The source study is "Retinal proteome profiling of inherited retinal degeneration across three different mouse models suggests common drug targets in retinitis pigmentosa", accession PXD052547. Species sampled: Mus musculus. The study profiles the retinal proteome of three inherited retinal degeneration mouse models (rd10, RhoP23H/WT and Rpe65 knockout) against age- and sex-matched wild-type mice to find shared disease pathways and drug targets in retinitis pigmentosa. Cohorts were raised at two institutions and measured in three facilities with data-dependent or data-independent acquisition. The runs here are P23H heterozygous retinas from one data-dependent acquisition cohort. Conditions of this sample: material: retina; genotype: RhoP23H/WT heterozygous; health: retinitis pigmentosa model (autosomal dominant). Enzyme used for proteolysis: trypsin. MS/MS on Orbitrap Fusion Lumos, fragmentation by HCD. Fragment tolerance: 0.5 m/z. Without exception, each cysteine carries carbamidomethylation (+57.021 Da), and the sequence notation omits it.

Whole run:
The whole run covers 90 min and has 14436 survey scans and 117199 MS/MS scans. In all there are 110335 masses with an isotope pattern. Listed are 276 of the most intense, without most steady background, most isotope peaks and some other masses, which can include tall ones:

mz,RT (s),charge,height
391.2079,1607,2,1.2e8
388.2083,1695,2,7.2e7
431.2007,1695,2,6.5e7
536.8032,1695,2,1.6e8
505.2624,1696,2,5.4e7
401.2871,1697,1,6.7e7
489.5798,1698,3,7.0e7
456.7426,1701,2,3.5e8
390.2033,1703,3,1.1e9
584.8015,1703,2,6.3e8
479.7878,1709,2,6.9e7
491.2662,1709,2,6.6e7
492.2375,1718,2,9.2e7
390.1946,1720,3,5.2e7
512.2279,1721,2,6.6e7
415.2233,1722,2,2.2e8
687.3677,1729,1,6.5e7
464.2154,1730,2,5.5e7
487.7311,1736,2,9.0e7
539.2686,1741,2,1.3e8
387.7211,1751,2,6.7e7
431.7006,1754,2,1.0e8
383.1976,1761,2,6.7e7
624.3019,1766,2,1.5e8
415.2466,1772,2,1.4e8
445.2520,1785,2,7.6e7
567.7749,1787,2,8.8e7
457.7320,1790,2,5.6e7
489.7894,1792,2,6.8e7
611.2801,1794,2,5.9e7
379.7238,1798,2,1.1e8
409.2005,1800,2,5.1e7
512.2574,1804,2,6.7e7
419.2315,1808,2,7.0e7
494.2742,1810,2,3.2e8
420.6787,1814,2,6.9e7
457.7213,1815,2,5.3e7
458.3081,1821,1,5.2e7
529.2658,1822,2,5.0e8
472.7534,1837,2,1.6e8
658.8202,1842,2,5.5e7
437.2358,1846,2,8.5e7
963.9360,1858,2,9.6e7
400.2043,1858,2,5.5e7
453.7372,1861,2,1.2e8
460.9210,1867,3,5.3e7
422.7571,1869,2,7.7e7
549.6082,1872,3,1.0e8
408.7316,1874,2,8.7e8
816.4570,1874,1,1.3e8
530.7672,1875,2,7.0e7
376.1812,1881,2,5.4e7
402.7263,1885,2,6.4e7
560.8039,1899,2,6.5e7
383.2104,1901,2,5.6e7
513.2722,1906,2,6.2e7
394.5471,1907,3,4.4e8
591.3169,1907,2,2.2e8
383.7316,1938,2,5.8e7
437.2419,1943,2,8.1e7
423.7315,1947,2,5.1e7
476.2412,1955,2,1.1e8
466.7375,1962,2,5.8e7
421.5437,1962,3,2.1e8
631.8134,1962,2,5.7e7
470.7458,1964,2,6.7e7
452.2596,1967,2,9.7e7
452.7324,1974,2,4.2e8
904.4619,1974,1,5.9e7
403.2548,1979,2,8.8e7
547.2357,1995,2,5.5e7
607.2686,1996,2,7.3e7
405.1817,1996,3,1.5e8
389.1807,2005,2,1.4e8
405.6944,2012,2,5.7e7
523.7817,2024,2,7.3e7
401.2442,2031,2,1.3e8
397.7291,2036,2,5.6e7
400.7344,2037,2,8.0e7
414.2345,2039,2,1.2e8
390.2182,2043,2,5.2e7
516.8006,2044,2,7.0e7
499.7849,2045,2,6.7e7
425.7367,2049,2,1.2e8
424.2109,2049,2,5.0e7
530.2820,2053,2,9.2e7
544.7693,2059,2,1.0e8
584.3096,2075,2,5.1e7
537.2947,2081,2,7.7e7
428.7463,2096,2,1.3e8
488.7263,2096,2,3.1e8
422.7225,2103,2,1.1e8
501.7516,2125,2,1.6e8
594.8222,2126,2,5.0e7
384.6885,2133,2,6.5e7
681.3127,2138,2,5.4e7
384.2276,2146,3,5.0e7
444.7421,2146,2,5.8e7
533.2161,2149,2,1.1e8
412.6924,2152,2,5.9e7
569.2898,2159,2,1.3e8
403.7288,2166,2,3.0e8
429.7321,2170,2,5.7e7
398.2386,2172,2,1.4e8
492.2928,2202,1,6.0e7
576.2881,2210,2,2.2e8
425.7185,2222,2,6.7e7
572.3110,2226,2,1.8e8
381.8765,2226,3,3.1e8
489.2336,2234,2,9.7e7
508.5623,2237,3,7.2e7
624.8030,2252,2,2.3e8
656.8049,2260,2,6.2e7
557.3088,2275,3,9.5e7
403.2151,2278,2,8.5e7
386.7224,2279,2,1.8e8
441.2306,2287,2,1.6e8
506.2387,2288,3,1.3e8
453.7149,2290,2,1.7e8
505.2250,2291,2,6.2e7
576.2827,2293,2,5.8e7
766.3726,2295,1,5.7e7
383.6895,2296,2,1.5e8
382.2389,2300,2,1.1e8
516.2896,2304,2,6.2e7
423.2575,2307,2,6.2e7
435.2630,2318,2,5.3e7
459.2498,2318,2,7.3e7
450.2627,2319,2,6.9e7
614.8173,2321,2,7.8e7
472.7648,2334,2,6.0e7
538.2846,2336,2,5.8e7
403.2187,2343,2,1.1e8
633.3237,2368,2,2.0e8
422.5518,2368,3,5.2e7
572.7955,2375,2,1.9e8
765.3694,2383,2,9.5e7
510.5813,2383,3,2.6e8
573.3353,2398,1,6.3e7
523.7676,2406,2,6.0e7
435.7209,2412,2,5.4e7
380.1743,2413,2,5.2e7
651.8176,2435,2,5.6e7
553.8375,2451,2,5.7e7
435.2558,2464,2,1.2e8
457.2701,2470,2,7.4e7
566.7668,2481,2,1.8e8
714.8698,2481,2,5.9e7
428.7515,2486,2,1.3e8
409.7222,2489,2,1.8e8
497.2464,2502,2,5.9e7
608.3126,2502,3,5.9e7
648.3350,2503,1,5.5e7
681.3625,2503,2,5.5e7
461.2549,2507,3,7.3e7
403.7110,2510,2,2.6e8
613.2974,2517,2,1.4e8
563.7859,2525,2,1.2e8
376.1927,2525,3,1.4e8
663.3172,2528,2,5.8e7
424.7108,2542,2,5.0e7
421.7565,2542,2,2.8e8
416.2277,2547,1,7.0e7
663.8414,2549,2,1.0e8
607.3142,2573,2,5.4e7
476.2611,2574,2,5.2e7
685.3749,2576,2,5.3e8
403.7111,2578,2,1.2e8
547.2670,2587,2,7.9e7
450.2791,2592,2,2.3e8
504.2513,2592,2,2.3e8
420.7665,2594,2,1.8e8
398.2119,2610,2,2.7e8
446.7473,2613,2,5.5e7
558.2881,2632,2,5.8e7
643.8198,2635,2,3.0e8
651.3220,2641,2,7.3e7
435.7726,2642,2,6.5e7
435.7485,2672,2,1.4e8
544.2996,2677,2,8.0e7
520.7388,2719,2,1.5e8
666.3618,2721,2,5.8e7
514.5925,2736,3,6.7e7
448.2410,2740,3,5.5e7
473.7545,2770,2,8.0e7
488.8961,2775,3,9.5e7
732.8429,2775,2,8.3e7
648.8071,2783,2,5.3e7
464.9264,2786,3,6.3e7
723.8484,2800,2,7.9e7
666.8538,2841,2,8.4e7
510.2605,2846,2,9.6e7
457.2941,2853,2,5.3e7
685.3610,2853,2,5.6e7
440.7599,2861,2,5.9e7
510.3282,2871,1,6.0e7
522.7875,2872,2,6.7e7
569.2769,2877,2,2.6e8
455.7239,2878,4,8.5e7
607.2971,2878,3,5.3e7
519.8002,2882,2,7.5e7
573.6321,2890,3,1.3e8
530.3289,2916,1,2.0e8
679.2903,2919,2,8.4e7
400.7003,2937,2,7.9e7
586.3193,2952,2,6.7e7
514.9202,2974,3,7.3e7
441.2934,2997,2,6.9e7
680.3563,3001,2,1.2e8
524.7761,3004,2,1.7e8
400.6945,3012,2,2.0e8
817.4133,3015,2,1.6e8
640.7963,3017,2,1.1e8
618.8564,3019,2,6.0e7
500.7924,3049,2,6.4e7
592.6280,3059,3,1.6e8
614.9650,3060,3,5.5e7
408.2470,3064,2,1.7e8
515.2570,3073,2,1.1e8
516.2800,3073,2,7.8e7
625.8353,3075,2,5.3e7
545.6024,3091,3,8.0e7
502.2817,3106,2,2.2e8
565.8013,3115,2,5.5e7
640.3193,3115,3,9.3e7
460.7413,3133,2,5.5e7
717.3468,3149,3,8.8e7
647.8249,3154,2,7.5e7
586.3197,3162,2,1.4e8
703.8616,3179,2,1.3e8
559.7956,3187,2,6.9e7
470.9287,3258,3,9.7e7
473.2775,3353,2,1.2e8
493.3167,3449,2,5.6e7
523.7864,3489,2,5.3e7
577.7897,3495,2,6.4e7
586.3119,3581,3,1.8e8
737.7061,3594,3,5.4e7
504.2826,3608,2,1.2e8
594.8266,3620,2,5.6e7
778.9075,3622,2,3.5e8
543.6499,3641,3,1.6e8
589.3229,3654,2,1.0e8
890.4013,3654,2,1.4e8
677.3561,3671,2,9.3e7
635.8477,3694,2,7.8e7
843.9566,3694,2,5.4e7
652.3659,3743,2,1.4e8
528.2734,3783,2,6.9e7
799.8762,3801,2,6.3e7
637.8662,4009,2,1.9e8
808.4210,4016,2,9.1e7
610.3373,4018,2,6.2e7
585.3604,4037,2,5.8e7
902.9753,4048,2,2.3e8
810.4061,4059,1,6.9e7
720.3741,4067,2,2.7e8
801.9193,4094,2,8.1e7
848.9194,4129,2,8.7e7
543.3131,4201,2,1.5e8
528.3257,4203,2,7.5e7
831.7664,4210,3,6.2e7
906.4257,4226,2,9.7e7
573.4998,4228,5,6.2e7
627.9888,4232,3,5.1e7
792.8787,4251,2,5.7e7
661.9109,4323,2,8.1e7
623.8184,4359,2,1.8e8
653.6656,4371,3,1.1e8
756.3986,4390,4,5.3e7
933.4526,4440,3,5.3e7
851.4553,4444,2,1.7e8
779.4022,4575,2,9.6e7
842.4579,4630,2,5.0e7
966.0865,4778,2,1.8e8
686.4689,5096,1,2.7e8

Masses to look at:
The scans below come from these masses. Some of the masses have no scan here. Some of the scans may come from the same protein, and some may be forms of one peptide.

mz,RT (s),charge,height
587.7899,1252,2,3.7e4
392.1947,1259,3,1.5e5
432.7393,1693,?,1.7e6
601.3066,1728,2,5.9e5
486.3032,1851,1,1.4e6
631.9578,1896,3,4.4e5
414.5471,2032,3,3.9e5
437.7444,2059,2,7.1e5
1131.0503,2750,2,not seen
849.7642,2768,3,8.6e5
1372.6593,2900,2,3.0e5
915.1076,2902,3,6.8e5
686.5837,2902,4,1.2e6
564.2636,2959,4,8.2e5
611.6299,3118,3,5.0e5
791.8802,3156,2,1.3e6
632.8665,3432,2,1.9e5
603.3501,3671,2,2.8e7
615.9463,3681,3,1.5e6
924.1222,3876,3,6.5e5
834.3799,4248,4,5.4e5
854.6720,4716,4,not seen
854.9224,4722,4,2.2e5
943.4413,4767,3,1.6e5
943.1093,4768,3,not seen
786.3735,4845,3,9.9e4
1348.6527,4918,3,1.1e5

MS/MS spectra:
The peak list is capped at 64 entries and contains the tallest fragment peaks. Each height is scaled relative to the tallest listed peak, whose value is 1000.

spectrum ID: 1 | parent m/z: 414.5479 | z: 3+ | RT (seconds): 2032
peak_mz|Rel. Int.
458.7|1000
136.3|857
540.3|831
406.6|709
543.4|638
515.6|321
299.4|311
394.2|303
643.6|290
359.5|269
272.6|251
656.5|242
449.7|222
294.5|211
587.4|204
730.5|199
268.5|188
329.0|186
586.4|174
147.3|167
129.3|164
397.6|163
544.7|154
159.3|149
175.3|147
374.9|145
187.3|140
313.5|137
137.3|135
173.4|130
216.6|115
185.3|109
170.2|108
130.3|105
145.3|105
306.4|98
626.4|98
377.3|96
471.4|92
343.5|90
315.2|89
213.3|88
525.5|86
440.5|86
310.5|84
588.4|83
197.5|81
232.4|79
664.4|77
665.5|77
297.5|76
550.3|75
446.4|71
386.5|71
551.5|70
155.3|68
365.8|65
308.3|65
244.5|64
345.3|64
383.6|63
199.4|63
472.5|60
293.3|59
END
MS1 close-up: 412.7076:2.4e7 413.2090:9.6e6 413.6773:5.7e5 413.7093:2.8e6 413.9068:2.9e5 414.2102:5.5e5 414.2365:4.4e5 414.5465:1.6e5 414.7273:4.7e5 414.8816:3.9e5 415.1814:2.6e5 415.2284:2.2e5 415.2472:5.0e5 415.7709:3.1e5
Fragment matches: y1 at 147.3 | y2 at 244.5 | y3 at 345.3 | y4 at 458.7 | y5 at 515.6 | y8^2 at 394.2 | b2 at 173.4 | b4 at 359.5 | b6^2 at 293.3 | b7 at 656.5 | b7^2 at 329.0 | b10^2 at 449.7 | y1-H2O at 129.3 | b2-H2O at 155.3 | a2 at 145.3 | y4-H2O or b10-H2O^2 at 440.5
Leading candidate: ATEGPEAAGLTPK (probable)
Source protein: EH domain-binding protein 1-like protein 1 (Ehbp1l1, Q99MS7)

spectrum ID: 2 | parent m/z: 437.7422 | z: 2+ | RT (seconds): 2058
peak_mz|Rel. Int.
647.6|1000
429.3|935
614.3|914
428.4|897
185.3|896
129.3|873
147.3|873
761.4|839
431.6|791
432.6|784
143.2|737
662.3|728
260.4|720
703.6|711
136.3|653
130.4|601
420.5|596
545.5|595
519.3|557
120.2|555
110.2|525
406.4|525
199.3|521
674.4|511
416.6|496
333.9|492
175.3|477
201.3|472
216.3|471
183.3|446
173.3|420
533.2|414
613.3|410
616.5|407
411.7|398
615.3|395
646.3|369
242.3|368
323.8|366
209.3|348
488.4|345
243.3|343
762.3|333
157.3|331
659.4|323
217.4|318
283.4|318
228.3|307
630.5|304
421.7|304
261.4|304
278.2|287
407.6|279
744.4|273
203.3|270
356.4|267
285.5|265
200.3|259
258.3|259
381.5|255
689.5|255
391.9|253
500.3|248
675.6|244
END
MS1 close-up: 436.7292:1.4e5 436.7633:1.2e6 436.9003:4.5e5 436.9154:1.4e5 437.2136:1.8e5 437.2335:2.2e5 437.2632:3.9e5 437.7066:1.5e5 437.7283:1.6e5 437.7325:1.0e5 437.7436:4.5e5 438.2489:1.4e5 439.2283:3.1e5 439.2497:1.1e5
Fragment matches: y1 at 147.3 | y2 at 278.2 | y3 at 406.4 | y4 at 519.3 | y5 at 647.6 | y6 at 761.4 | y6^2 at 381.5 | b2 at 228.3 | b3 at 356.4 | y6-NH3 at 744.4 | y6 isotope at 762.3
Leading candidate: INQIQMK (probable) / QSRGADLK (outside chance)
The fragments do not clearly separate these candidates.

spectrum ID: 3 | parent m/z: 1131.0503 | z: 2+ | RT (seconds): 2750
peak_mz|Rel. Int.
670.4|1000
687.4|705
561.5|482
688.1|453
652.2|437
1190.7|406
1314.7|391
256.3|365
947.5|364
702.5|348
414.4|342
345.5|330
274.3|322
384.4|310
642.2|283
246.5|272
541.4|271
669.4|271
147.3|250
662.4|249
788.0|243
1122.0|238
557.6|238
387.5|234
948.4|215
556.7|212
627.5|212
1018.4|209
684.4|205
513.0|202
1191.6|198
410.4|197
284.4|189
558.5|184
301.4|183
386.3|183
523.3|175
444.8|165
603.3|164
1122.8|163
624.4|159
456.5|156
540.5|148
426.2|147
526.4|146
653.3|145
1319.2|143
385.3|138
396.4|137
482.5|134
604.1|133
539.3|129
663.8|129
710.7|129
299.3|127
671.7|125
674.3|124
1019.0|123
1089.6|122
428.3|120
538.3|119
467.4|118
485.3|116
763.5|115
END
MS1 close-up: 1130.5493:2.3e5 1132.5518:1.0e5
Fragment matches: y1 at 147.3 | y2 at 246.5 | y3 at 345.5 | y5 at 561.5 | y6 at 662.4 | y7 at 763.5 | y9 at 947.5 | y11 at 1089.6 | y12 at 1190.7 | b3 at 274.3 | b4 at 387.5 | b7 at 687.4 | y4-H2O at 456.5 | b3-H2O at 256.3 | b6-H2O at 540.5 | b6-NH3 at 541.4 | b7-H2O at 669.4 | b7-NH3 at 670.4 | prec-H2O^2 at 1122.0 | y9 isotope at 948.4 | y12 isotope at 1191.6
Leading candidate: GSELGNEPASQTAAPSTTSEVVK at M+1 (favoured) / GSELGNEPASQ[Deamidated]TAAPSTTSEVVK (outside chance)
The 1 Da shift has two readings: isotope or deamidation.
Source protein: Membrane-associated phosphatidylinositol transfer protein 1 (Pitpnm1, O35954)

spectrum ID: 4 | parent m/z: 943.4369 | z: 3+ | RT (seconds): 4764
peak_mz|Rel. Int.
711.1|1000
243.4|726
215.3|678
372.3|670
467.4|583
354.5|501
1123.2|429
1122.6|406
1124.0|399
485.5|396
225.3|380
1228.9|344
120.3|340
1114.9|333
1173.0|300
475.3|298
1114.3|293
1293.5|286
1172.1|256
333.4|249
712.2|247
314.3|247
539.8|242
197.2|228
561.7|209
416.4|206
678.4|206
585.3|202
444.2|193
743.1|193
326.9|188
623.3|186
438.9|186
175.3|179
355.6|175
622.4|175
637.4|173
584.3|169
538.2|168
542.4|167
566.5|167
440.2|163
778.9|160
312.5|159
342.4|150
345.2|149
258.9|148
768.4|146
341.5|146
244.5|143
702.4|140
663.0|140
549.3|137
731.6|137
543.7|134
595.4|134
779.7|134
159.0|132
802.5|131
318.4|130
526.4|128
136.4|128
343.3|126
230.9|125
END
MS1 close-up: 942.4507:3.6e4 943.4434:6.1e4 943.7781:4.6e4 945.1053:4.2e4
Fragment matches: y1 at 175.3 | y3 at 475.3 | y4 at 622.4 | y11^2 at 711.1 | y18^2 at 1123.2 | y19^2 at 1173.0 | y20^2 at 1228.9 | b3 at 372.3 | b4 at 485.5 | b5 at 584.3 | y18-H2O^2 at 1114.3 | b2-H2O at 225.3 | b4-H2O at 467.4 | a2 at 215.3 | b2 or b4^2 at 243.4 | imm F at 120.3 | imm Y at 136.4 | imm W at 159.0
Leading candidate: ELELVQNAFFTDPNDQ[Deamidated]SAWFYHR (outside chance) / ELELVQNAFFTDPNDQSAWFYHR at M+1 (outside chance) / ELELVQN[Deamidated]AFFTDPNDQSAWFYHR (outside chance) / ELELVQNAFFTDPN[Deamidated]DQSAWFYHR (outside chance)
Source protein: Geranylgeranyl transferase type-2 subunit alpha (Rabggta, Q9JHK4)

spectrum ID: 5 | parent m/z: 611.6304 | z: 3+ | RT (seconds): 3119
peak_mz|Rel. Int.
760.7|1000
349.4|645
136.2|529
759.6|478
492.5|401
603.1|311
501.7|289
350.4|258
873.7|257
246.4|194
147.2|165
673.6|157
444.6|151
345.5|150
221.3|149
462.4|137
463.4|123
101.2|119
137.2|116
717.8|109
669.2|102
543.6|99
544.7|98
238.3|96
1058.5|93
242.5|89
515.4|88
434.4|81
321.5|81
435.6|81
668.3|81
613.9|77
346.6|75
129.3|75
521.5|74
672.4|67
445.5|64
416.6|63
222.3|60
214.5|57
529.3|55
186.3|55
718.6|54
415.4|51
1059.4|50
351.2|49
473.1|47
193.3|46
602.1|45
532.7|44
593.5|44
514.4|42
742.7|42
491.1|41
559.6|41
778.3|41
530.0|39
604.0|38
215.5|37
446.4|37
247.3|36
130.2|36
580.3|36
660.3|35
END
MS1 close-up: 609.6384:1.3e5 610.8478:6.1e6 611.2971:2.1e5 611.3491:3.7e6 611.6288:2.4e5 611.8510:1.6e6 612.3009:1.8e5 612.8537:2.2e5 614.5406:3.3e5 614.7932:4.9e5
Fragment matches: no assignments
Leading candidate: not identified

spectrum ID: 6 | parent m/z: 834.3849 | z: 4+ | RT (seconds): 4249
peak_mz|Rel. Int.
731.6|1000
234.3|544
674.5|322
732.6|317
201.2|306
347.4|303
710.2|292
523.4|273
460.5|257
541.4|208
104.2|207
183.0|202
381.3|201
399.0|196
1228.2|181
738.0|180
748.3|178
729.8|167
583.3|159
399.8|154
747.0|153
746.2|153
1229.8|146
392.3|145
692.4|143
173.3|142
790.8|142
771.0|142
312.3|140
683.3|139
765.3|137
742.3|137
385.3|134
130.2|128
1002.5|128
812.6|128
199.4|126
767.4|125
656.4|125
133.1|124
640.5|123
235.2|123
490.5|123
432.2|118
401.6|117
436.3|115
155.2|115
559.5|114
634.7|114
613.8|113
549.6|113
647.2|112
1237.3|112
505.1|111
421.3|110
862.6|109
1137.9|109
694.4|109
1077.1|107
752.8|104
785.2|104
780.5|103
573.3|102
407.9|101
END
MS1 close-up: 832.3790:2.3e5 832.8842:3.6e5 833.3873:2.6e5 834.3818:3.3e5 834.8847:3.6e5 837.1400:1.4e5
Fragment matches: no assignments
Leading candidate: not identified

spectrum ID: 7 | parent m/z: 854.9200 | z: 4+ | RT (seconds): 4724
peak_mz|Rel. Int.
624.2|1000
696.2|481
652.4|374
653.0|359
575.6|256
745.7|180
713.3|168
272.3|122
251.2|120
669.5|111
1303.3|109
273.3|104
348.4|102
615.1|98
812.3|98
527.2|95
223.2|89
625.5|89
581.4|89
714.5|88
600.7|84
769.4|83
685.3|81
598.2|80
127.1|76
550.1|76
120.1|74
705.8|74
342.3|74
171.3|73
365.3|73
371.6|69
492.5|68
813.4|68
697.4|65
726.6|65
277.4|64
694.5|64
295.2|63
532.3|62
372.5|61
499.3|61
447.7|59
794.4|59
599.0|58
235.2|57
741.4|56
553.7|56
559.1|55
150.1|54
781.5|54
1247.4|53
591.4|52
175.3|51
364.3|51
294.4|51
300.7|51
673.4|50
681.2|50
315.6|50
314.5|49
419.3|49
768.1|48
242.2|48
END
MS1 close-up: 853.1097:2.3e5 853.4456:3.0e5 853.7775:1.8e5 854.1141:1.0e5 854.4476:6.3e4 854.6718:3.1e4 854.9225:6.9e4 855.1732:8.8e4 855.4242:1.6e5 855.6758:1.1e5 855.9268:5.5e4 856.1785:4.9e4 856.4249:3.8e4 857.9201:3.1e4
Fragment matches: no assignments
Leading candidate: unknown

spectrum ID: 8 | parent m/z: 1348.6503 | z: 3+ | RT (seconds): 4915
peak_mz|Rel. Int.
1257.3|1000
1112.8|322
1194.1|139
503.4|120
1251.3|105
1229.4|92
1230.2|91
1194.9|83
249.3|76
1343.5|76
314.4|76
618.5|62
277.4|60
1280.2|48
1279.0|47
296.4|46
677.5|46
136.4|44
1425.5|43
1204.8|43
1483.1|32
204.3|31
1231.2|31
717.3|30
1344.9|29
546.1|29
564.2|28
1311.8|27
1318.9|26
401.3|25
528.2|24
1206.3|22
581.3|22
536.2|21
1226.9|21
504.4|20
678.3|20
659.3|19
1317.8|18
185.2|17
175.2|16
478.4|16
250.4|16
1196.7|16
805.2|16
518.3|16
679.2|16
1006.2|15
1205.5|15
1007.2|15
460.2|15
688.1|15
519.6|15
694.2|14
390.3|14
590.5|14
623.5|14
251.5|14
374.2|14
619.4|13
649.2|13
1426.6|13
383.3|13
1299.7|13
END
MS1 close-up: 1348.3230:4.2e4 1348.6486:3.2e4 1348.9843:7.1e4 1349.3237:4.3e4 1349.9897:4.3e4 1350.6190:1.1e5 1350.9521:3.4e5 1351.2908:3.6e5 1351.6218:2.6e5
Fragment matches: no assignments
Leading candidate: unassigned

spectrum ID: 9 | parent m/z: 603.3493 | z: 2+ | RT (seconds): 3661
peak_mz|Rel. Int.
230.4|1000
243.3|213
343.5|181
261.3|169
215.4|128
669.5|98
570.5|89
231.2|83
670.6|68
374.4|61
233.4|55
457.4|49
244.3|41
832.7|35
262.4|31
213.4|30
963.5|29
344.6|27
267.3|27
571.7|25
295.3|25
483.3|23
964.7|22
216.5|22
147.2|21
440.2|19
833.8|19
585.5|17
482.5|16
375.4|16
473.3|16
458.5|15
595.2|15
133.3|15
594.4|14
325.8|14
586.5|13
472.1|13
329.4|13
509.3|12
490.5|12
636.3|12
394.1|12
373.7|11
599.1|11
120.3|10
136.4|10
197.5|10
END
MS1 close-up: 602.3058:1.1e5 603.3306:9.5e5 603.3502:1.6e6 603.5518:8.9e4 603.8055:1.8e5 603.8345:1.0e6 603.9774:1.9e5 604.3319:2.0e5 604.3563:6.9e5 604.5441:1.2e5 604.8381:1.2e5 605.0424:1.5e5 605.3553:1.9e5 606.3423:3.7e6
Fragment matches: y1 at 147.2 | y2 at 261.3 | y3 at 374.4 | b8 at 832.7 | y2-H2O at 243.3 | y3 isotope at 375.4 | b8 isotope at 833.8
Leading candidate: IQSGSFLVLNK (probable)
Source protein: Chondroitin sulfate proteoglycan 4B (Cspg4b, F6RXI4)

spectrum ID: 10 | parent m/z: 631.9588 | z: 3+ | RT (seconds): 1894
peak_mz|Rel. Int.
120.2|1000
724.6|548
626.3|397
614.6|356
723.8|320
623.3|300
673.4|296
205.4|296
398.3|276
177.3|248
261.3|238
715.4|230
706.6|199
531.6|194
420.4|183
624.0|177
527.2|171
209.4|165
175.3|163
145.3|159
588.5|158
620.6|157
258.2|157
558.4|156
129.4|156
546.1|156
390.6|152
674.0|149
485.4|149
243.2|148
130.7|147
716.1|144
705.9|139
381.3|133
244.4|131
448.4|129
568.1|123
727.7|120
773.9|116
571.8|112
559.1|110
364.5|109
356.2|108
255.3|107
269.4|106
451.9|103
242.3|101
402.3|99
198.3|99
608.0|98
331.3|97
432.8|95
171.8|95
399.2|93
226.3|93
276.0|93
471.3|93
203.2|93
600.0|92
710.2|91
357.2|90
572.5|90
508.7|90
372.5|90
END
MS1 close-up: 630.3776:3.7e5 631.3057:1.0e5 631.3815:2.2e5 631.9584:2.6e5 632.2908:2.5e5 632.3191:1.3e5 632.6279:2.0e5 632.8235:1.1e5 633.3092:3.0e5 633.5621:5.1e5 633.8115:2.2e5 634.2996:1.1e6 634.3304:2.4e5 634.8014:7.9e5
Fragment matches: y2 at 261.3 | y3 at 398.3 | y4 at 527.2 | y12^2 at 673.4 | y13^2 at 723.8 | b5 at 448.4 | b4-H2O at 331.3 | imm F at 120.2 | y3 isotope at 399.2
Leading candidate: FGSGVTSNENSSTVEHNK (secure)
Source protein: Glutamate-rich protein 5 (Erich5, Q8K0S2)

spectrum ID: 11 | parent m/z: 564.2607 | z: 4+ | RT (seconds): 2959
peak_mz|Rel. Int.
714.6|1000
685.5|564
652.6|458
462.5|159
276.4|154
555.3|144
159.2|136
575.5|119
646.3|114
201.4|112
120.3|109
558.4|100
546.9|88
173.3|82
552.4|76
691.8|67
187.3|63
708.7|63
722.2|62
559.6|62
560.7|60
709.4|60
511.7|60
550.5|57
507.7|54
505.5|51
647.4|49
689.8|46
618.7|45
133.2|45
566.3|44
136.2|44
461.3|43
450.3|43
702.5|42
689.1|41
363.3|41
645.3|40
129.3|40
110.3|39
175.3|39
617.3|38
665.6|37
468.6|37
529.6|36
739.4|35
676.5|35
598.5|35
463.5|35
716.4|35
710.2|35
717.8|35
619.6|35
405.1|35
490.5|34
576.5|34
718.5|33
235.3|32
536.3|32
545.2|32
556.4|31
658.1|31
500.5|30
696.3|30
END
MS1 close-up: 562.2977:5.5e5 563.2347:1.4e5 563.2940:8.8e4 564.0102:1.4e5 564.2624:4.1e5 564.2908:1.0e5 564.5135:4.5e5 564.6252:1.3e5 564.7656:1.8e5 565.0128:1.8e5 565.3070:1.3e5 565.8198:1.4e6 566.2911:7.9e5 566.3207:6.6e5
Fragment matches: y1 at 175.3 | y2 at 276.4 | y4 at 462.5 | b2 at 201.4 | a2 at 173.3 | y5-NH3 or b5-NH3 at 558.4 | y5 or b5 at 575.5 | imm H at 110.3 | imm F at 120.3 | y4 isotope at 463.5
Leading candidate: ISVCDEDKFGHNEFIGETR at M+1 (uncertain) / ISVCDEDKFGHN[Deamidated]EFIGETR (outside chance)
The 1 Da shift has two readings: isotope or deamidation.
Source protein: Rabphilin-3A (Rph3a, P47708)

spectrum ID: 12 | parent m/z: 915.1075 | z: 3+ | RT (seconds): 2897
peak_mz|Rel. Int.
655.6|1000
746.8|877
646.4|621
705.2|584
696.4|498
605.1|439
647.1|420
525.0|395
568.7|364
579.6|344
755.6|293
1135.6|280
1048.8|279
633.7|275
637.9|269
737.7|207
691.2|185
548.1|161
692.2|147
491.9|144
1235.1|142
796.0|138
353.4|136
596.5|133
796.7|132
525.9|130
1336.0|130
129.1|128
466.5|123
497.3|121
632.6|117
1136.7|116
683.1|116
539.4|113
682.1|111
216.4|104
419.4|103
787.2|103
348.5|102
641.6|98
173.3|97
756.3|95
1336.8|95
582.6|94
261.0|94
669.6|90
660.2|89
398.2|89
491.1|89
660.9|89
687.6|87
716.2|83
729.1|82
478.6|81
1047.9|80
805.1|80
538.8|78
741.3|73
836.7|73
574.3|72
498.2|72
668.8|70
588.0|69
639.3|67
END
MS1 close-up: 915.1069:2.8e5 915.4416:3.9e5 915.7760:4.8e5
Fragment matches: y4 at 348.5 | y5 at 419.4 | y6 at 579.6 | y9 at 836.7 | y11 at 1048.8 | y11^2 at 525.0 | y12 at 1135.6 | y12^2 at 568.7 | y14 at 1336.0 | y14^2 at 668.8 | y22^3 at 741.3 | b2 at 216.4 | b3 at 353.4 | b4 at 466.5 | b10^2 at 548.1 | b11^2 at 605.1 | b12^2 at 655.6 | b13^2 at 705.2 | b14^2 at 755.6 | b15^2 at 805.1 | b14-H2O^2 at 746.8 | a6 at 632.6 | y12 isotope at 1136.7 | y14 isotope at 1336.8
Leading candidate: TNHIGHTGYLNTVTVSPDGSLCASGGK (secure)
Source protein: Small ribosomal subunit protein RACK1 (Rack1, P68040)

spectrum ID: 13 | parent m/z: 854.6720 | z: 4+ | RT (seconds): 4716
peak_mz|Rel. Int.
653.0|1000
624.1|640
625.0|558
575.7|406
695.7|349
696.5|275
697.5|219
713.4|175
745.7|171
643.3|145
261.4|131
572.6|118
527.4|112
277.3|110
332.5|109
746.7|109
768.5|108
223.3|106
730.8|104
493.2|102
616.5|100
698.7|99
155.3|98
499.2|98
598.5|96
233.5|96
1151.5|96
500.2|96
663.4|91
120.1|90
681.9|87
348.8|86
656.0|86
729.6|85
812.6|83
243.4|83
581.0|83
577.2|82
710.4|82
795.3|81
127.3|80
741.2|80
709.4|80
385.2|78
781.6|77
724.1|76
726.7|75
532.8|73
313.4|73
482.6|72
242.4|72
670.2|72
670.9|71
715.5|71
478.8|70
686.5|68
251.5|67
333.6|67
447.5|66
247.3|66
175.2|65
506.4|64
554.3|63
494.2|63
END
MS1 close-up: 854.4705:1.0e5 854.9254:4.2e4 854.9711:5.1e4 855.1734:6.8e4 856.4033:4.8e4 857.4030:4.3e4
Fragment matches: y1 at 175.2 | y6^2 at 385.2 | y10^2 at 575.7 | y11^2 at 624.1 | y13^2 at 695.7 | y14^2 at 745.7 | b4 at 493.2 | b6 at 713.4 | b11^2 at 598.5 | y21^3 or b14^2 at 741.2 | imm F at 120.1
Leading candidate: SYIEGYVPSQADVAVFEAVSGPPPADLCHALR (probable)
Source protein: Elongation factor 1-beta (Eef1b, O70251)

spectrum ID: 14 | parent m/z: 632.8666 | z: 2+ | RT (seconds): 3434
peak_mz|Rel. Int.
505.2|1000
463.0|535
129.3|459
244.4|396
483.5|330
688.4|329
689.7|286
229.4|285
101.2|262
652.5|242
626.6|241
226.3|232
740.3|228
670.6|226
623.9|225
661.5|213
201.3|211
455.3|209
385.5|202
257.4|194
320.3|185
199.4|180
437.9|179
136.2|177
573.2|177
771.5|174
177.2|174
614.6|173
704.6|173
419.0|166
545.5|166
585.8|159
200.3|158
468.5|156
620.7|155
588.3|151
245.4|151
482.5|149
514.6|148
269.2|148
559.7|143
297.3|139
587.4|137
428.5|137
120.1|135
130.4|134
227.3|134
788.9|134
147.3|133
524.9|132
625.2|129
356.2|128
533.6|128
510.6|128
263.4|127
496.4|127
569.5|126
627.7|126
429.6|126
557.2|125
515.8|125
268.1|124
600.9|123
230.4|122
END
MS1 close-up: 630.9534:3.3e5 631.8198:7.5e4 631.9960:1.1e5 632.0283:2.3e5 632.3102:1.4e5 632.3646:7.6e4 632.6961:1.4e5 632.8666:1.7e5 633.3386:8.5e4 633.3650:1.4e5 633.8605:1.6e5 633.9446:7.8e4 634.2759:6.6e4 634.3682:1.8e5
Fragment matches: y1 at 147.3 | y2 at 244.4 | y4 at 428.5 | y6 at 670.6 | y9^2 at 505.2 | b2 at 129.3 | b3 at 257.4 | b5 at 482.5 | y2-H2O at 226.3 | a2 at 101.2 | a3 at 229.4
Leading candidate: GAQPQILEAIPK (secure)
Source protein: Glutamate-rich protein 5 (Erich5, Q8K0S2)

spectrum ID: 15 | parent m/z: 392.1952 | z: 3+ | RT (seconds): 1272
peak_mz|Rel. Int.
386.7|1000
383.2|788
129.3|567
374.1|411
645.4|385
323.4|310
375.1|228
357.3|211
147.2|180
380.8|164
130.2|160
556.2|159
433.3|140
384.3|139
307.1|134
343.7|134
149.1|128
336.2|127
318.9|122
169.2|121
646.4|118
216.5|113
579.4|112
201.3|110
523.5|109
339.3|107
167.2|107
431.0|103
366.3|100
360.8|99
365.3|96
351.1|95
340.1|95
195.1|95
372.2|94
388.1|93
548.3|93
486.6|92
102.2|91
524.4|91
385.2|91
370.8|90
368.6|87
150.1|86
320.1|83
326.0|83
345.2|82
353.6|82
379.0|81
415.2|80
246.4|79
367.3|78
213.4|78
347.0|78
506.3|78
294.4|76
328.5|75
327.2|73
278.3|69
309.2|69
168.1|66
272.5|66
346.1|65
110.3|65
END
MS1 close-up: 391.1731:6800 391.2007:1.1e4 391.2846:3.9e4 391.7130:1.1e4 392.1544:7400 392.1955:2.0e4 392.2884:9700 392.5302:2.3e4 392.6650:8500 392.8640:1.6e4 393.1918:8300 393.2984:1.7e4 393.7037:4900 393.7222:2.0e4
Fragment matches: y1 at 147.2 | y4 at 433.3 | y5 at 548.3 | y6 at 645.4 | y6^2 at 323.4 | y8^2 at 431.0 | y1-H2O at 129.3 | y6 isotope at 646.4
Leading candidate: QGESKPDSQAK (secure)
Source protein: Transcription elongation factor A protein-like 5 (Tceal5, Q8CCT4) (or a close relative)

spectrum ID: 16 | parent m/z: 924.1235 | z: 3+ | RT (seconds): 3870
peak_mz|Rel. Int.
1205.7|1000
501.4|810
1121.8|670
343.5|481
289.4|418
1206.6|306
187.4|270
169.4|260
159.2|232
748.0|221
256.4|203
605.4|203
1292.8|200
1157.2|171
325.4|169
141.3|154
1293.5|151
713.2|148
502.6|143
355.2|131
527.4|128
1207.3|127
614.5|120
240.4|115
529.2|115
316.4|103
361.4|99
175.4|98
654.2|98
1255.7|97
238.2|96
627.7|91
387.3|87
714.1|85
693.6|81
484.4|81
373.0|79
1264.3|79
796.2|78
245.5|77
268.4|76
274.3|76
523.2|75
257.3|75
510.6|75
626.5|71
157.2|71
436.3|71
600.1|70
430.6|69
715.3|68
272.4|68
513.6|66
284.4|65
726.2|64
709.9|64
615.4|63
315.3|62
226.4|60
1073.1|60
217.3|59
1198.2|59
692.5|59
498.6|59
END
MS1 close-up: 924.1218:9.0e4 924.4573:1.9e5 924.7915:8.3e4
Fragment matches: y1 at 175.4 | y2 at 289.4 | y4 at 501.4 | y5 at 614.5 | y12^2 at 713.2 | y18^2 at 1073.1 | y19^2 at 1121.8 | y20^2 at 1157.2 | y21^2 at 1205.7 | y23^2 at 1292.8 | b2 at 187.4 | b3 at 274.3 | b4 at 361.4 | b6 at 529.2 | b7 at 626.5 | y1-H2O at 157.2 | y2-NH3 at 272.4 | y3-NH3 at 387.3 | y4-NH3 at 484.4 | b2-H2O at 169.4 | b3-H2O at 256.4 | imm W at 159.2 | y4 isotope at 502.6 | y5 isotope at 615.4
Leading candidate: VSSSPAPAVSWLYHN[Deamidated]EEVTTIPDNR (favoured)
Source protein: Neural cell adhesion molecule 2 (Ncam2, O35136), if the peptide is right

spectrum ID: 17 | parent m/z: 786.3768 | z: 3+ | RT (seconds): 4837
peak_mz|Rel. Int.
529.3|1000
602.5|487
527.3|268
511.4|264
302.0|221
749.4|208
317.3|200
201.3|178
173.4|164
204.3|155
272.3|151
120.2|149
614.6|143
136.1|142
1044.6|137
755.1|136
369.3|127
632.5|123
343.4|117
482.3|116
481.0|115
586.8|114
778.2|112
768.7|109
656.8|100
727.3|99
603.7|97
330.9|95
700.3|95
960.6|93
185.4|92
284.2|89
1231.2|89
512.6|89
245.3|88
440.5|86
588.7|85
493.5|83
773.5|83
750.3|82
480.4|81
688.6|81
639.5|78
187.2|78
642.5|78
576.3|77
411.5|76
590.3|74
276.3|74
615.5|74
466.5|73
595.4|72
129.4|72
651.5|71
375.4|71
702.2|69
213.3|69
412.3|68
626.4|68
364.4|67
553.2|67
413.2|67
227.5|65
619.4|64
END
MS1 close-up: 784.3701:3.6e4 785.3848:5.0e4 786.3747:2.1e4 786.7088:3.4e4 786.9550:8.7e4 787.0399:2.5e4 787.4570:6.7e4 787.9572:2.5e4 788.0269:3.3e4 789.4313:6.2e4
Fragment matches: y5 at 602.5 | y5^2 at 302.0 | y6 at 749.4 | y6^2 at 375.4 | y8^2 at 480.4 | y10^2 at 586.8 | b2 at 201.3 | b3 at 364.4 | b4 at 511.4 | b5 at 626.4 | b6 at 773.5 | b12^2 at 700.3 | y2-NH3 at 272.3 | a2 at 173.4 | y9^2 or b9^2 at 529.3 | imm F at 120.2 | imm Y at 136.1 | b4 isotope at 512.6 | y5 isotope at 603.7 | y6 isotope at 750.3
Leading candidate: TVYFDFQVGEDPPLFPSENR (probable)
Source protein: Transmembrane emp24 domain-containing protein 7 (Tmed7, D3YZZ5)

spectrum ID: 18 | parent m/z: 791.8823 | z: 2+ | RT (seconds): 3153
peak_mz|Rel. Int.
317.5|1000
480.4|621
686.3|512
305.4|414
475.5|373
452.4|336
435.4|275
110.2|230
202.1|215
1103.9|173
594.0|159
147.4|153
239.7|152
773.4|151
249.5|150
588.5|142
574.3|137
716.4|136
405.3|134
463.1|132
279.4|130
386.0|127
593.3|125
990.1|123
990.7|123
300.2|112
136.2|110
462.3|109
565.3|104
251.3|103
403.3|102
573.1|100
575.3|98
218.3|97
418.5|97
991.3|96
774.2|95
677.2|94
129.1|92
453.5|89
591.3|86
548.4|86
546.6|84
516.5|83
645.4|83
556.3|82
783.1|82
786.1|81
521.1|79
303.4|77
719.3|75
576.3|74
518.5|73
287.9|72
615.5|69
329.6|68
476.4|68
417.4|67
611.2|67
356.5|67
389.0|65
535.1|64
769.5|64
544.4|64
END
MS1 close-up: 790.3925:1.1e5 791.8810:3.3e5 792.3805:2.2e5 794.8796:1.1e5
Fragment matches: y1 at 147.4 | y2 at 218.3 | y3 at 305.4 | y4 at 418.5 | y5 at 475.5 | y6 at 588.5 | y7 at 716.4 | y10 at 990.7 | y11 at 1103.9 | b2 at 202.1 | b3 at 317.5 | b4 at 480.4 | b5 at 593.3 | b3-NH3 at 300.2 | b4-H2O at 462.3 | a4 at 452.4 | prec-H2O^2 at 783.1 | imm Y at 136.2 | y5 isotope at 476.4
Leading candidate: SNDYIGGCQLGISAK (secure)
Source protein: Rabphilin-3A (Rph3a, P47708)

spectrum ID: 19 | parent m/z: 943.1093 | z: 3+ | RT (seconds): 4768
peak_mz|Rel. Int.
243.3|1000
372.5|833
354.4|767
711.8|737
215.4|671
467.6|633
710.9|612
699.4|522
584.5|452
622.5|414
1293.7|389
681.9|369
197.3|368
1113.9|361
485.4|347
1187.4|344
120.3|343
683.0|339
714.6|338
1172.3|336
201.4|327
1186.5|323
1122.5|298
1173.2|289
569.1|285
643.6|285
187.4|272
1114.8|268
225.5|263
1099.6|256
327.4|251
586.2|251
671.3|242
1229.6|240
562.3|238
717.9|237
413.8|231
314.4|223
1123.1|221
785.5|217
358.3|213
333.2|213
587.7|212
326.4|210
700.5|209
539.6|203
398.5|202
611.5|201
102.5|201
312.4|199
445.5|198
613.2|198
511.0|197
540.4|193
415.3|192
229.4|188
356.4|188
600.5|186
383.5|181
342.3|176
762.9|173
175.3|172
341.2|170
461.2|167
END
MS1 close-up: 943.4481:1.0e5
Fragment matches: y1 at 175.3 | y2 at 312.4 | y4 at 622.5 | y11^2 at 710.9 | y18^2 at 1122.5 | y19^2 at 1172.3 | b2 at 243.3 | b4 at 485.4 | b5 at 584.5 | a2 at 215.4 | imm F at 120.3
Leading candidate: ELELVQNAFFTDPNDQSAWFYHR (probable)
Source protein: Geranylgeranyl transferase type-2 subunit alpha (Rabggta, Q9JHK4)

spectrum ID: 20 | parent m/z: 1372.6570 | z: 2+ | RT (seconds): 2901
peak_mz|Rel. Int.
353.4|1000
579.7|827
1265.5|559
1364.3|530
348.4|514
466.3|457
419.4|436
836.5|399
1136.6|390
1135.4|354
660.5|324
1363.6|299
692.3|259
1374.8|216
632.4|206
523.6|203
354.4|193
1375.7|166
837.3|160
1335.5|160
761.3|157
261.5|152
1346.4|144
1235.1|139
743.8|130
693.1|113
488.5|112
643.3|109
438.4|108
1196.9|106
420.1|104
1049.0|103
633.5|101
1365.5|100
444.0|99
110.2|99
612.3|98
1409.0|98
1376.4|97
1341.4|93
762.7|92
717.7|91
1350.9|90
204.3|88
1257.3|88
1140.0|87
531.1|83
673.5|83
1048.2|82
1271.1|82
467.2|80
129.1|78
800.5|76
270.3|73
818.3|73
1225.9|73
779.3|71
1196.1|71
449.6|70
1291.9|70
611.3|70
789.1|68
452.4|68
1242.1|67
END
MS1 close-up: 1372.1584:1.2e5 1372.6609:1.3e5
Fragment matches: y2 at 204.3 | y3 at 261.5 | y4 at 348.4 | y5 at 419.4 | y6 at 579.7 | y7 at 692.3 | y8 at 779.3 | y9 at 836.5 | y12 at 1135.4 | y23^2 at 1140.0 | y24^2 at 1196.1 | b3 at 353.4 | b4 at 466.3 | b5 at 523.6 | b6 at 660.5 | b13 at 1409.0 | b24^2 at 1242.1 | y1-H2O at 129.1 | b4-NH3 at 449.6 | b6-NH3 at 643.3 | b8-H2O at 800.5 | b12-H2O at 1291.9 | a4 at 438.4 | a6 at 632.4 | prec-H2O^2 at 1363.6 | imm H at 110.2 | b3 isotope at 354.4 | b4 isotope at 467.2 | y7 isotope at 693.1 | y9 isotope at 837.3
Leading candidate: TNHIGHTGYLNTVTVSPDGSLCASGGK at M+1 (probable)
Source protein: Small ribosomal subunit protein RACK1 (Rack1, P68040)

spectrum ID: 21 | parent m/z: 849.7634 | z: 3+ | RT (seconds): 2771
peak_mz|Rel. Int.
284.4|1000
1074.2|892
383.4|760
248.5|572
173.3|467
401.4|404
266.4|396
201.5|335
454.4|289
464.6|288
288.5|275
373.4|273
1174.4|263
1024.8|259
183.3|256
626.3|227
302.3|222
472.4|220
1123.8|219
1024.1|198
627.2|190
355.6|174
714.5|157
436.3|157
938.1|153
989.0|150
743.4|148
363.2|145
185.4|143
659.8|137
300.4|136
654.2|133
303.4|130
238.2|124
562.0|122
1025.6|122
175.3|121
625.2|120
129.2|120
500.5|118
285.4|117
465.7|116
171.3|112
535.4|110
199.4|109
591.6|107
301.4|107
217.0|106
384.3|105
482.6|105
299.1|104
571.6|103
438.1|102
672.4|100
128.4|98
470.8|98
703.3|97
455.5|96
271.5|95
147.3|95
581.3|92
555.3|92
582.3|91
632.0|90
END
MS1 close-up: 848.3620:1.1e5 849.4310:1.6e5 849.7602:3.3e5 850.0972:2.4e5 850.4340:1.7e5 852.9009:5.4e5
Fragment matches: y1 at 147.3 | y2 at 248.5 | y3 at 363.2 | y6 at 714.5 | y17^3 at 626.3 | y18^2 at 989.0 | y19^2 at 1024.8 | y20^2 at 1074.2 | y21^2 at 1123.8 | y22^2 at 1174.4 | b3 at 302.3 | b4 at 401.4 | b5 at 500.5 | b6 at 571.6 | b7 at 672.4 | b12^2 at 555.3 | y1-H2O at 129.2 | b2-H2O at 183.3 | b3-H2O at 284.4 | b4-H2O at 383.4 | a2 at 173.3 | a4 at 373.4 | b2 or b4^2 at 201.5 | b4-H2O isotope at 384.3
Leading candidate: VTTVVATPGQ[Deamidated]GPDRPQEVSYTDTK (outside chance) / VTTVVATPGQGPDRPQ[Deamidated]EVSYTDTK (outside chance) / VTTVVATPGQGPDRPQEVSYTDTK at M+1 (outside chance)
Source protein: Glycogen synthase kinase-3 beta (Gsk3b, Q9WV60)

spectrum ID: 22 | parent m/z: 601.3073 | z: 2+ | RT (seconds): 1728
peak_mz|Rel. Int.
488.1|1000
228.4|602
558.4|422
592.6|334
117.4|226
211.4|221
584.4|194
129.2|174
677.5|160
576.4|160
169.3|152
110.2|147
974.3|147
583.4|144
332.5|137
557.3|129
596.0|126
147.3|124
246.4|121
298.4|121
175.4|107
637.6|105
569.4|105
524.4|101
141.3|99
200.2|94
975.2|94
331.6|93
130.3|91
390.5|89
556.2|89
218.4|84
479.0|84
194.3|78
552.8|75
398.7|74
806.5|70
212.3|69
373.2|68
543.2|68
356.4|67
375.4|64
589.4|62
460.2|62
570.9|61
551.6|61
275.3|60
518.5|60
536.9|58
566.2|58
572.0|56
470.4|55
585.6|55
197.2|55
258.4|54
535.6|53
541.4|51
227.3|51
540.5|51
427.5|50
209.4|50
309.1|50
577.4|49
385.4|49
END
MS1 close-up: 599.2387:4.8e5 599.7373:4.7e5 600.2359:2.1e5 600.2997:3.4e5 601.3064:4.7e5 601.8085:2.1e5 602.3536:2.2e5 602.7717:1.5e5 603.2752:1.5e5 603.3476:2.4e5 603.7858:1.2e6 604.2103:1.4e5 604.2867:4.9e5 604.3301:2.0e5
Fragment matches: y1 at 147.3 | y2 at 218.4 | y4 at 390.5 | y6 at 576.4 | y7 at 677.5 | y8 at 806.5 | y10^2 at 488.1 | b2 at 228.4 | y1-H2O at 129.2 | y4-NH3 at 373.2 | b2-NH3 at 211.4 | a2 or y2-H2O at 200.2 | prec-H2O^2 at 592.6 | y6 isotope at 577.4
Leading candidate: VQPAETGETAAK (secure)
Source protein: Glutamate-rich protein 5 (Erich5, Q8K0S2)

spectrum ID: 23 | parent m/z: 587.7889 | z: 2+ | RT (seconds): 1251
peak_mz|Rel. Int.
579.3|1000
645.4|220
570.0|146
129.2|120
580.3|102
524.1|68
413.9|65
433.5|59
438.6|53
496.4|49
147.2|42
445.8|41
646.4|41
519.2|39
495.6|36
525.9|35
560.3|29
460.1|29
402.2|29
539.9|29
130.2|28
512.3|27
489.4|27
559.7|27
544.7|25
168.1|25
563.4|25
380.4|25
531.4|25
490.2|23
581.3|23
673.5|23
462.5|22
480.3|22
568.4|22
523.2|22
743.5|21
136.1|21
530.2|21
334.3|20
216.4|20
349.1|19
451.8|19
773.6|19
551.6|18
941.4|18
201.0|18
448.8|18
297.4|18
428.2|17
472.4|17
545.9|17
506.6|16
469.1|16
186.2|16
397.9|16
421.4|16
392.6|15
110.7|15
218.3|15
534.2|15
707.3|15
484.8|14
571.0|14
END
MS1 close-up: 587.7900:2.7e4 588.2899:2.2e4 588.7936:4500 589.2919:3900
Fragment matches: y1 at 147.2 | y6 at 645.4 | b4 at 402.2 | y1-H2O at 129.2 | y5-NH3 at 531.4 | b2-H2O at 168.1 | b5-H2O at 512.3 | y6 isotope at 646.4
Leading candidate: QGESKPDSQAK (secure)
Source protein: Transcription elongation factor A protein-like 5 (Tceal5, Q8CCT4) (or a close relative)

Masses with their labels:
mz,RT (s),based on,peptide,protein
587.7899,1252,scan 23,QGESKPDSQAK,Tceal5 (or a close relative)
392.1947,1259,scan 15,QGESKPDSQAK,Tceal5 (or a close relative)
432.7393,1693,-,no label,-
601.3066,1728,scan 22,VQPAETGETAAK,Erich5
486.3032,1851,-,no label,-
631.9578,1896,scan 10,FGSGVTSNENSSTVEHNK,Erich5
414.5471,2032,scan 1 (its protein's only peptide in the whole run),ATEGPEAAGLTPK,Ehbp1l1 (rests on one peptide)
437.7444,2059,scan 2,INQIQMK,-
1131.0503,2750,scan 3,GSELGNEPASQTAAPSTTSEVVK at M+1 (uncertain),Pitpnm1
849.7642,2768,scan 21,VTTVVATPGQ[Deamidated]GPDRPQEVSYTDTK (modification uncertain),Gsk3b
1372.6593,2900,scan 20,TNHIGHTGYLNTVTVSPDGSLCASGGK at M+1,Rack1
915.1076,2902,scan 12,TNHIGHTGYLNTVTVSPDGSLCASGGK,Rack1
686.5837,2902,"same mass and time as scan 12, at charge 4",TNHIGHTGYLNTVTVSPDGSLCASGGK,Rack1
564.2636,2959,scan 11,ISVCDEDKFGHNEFIGETR at M+1 (uncertain),Rph3a
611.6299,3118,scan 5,no label,-
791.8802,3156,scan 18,SNDYIGGCQLGISAK,Rph3a
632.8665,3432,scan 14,GAQPQILEAIPK,Erich5
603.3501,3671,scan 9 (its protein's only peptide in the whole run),IQSGSFLVLNK,Cspg4b (rests on one peptide)
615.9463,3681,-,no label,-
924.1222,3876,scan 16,VSSSPAPAVSWLYHN[Deamidated]EEVTTIPDNR (uncertain),"Ncam2, if the peptide is right"
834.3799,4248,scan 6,no label,-
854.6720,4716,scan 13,SYIEGYVPSQADVAVFEAVSGPPPADLCHALR,Eef1b
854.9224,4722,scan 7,no label,-
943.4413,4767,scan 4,ELELVQNAFFTDPNDQ[Deamidated]SAWFYHR (modification uncertain),Rabggta
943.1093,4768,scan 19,ELELVQNAFFTDPNDQSAWFYHR,Rabggta
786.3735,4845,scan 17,TVYFDFQVGEDPPLFPSENR,Tmed7
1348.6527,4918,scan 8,no label,-

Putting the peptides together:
- Scans 10, 14 and 22: 3 peptides of Glutamate-rich protein 5 (Erich5, Q8K0S2). These scans cover residues 17-34, 197-208 and 291-302 of its 362 residues.
- Scans 11 and 18: 2 peptides of Rabphilin-3A (Rph3a, P47708). These scans cover residues 467-485 and 634-648 of its 681 residues.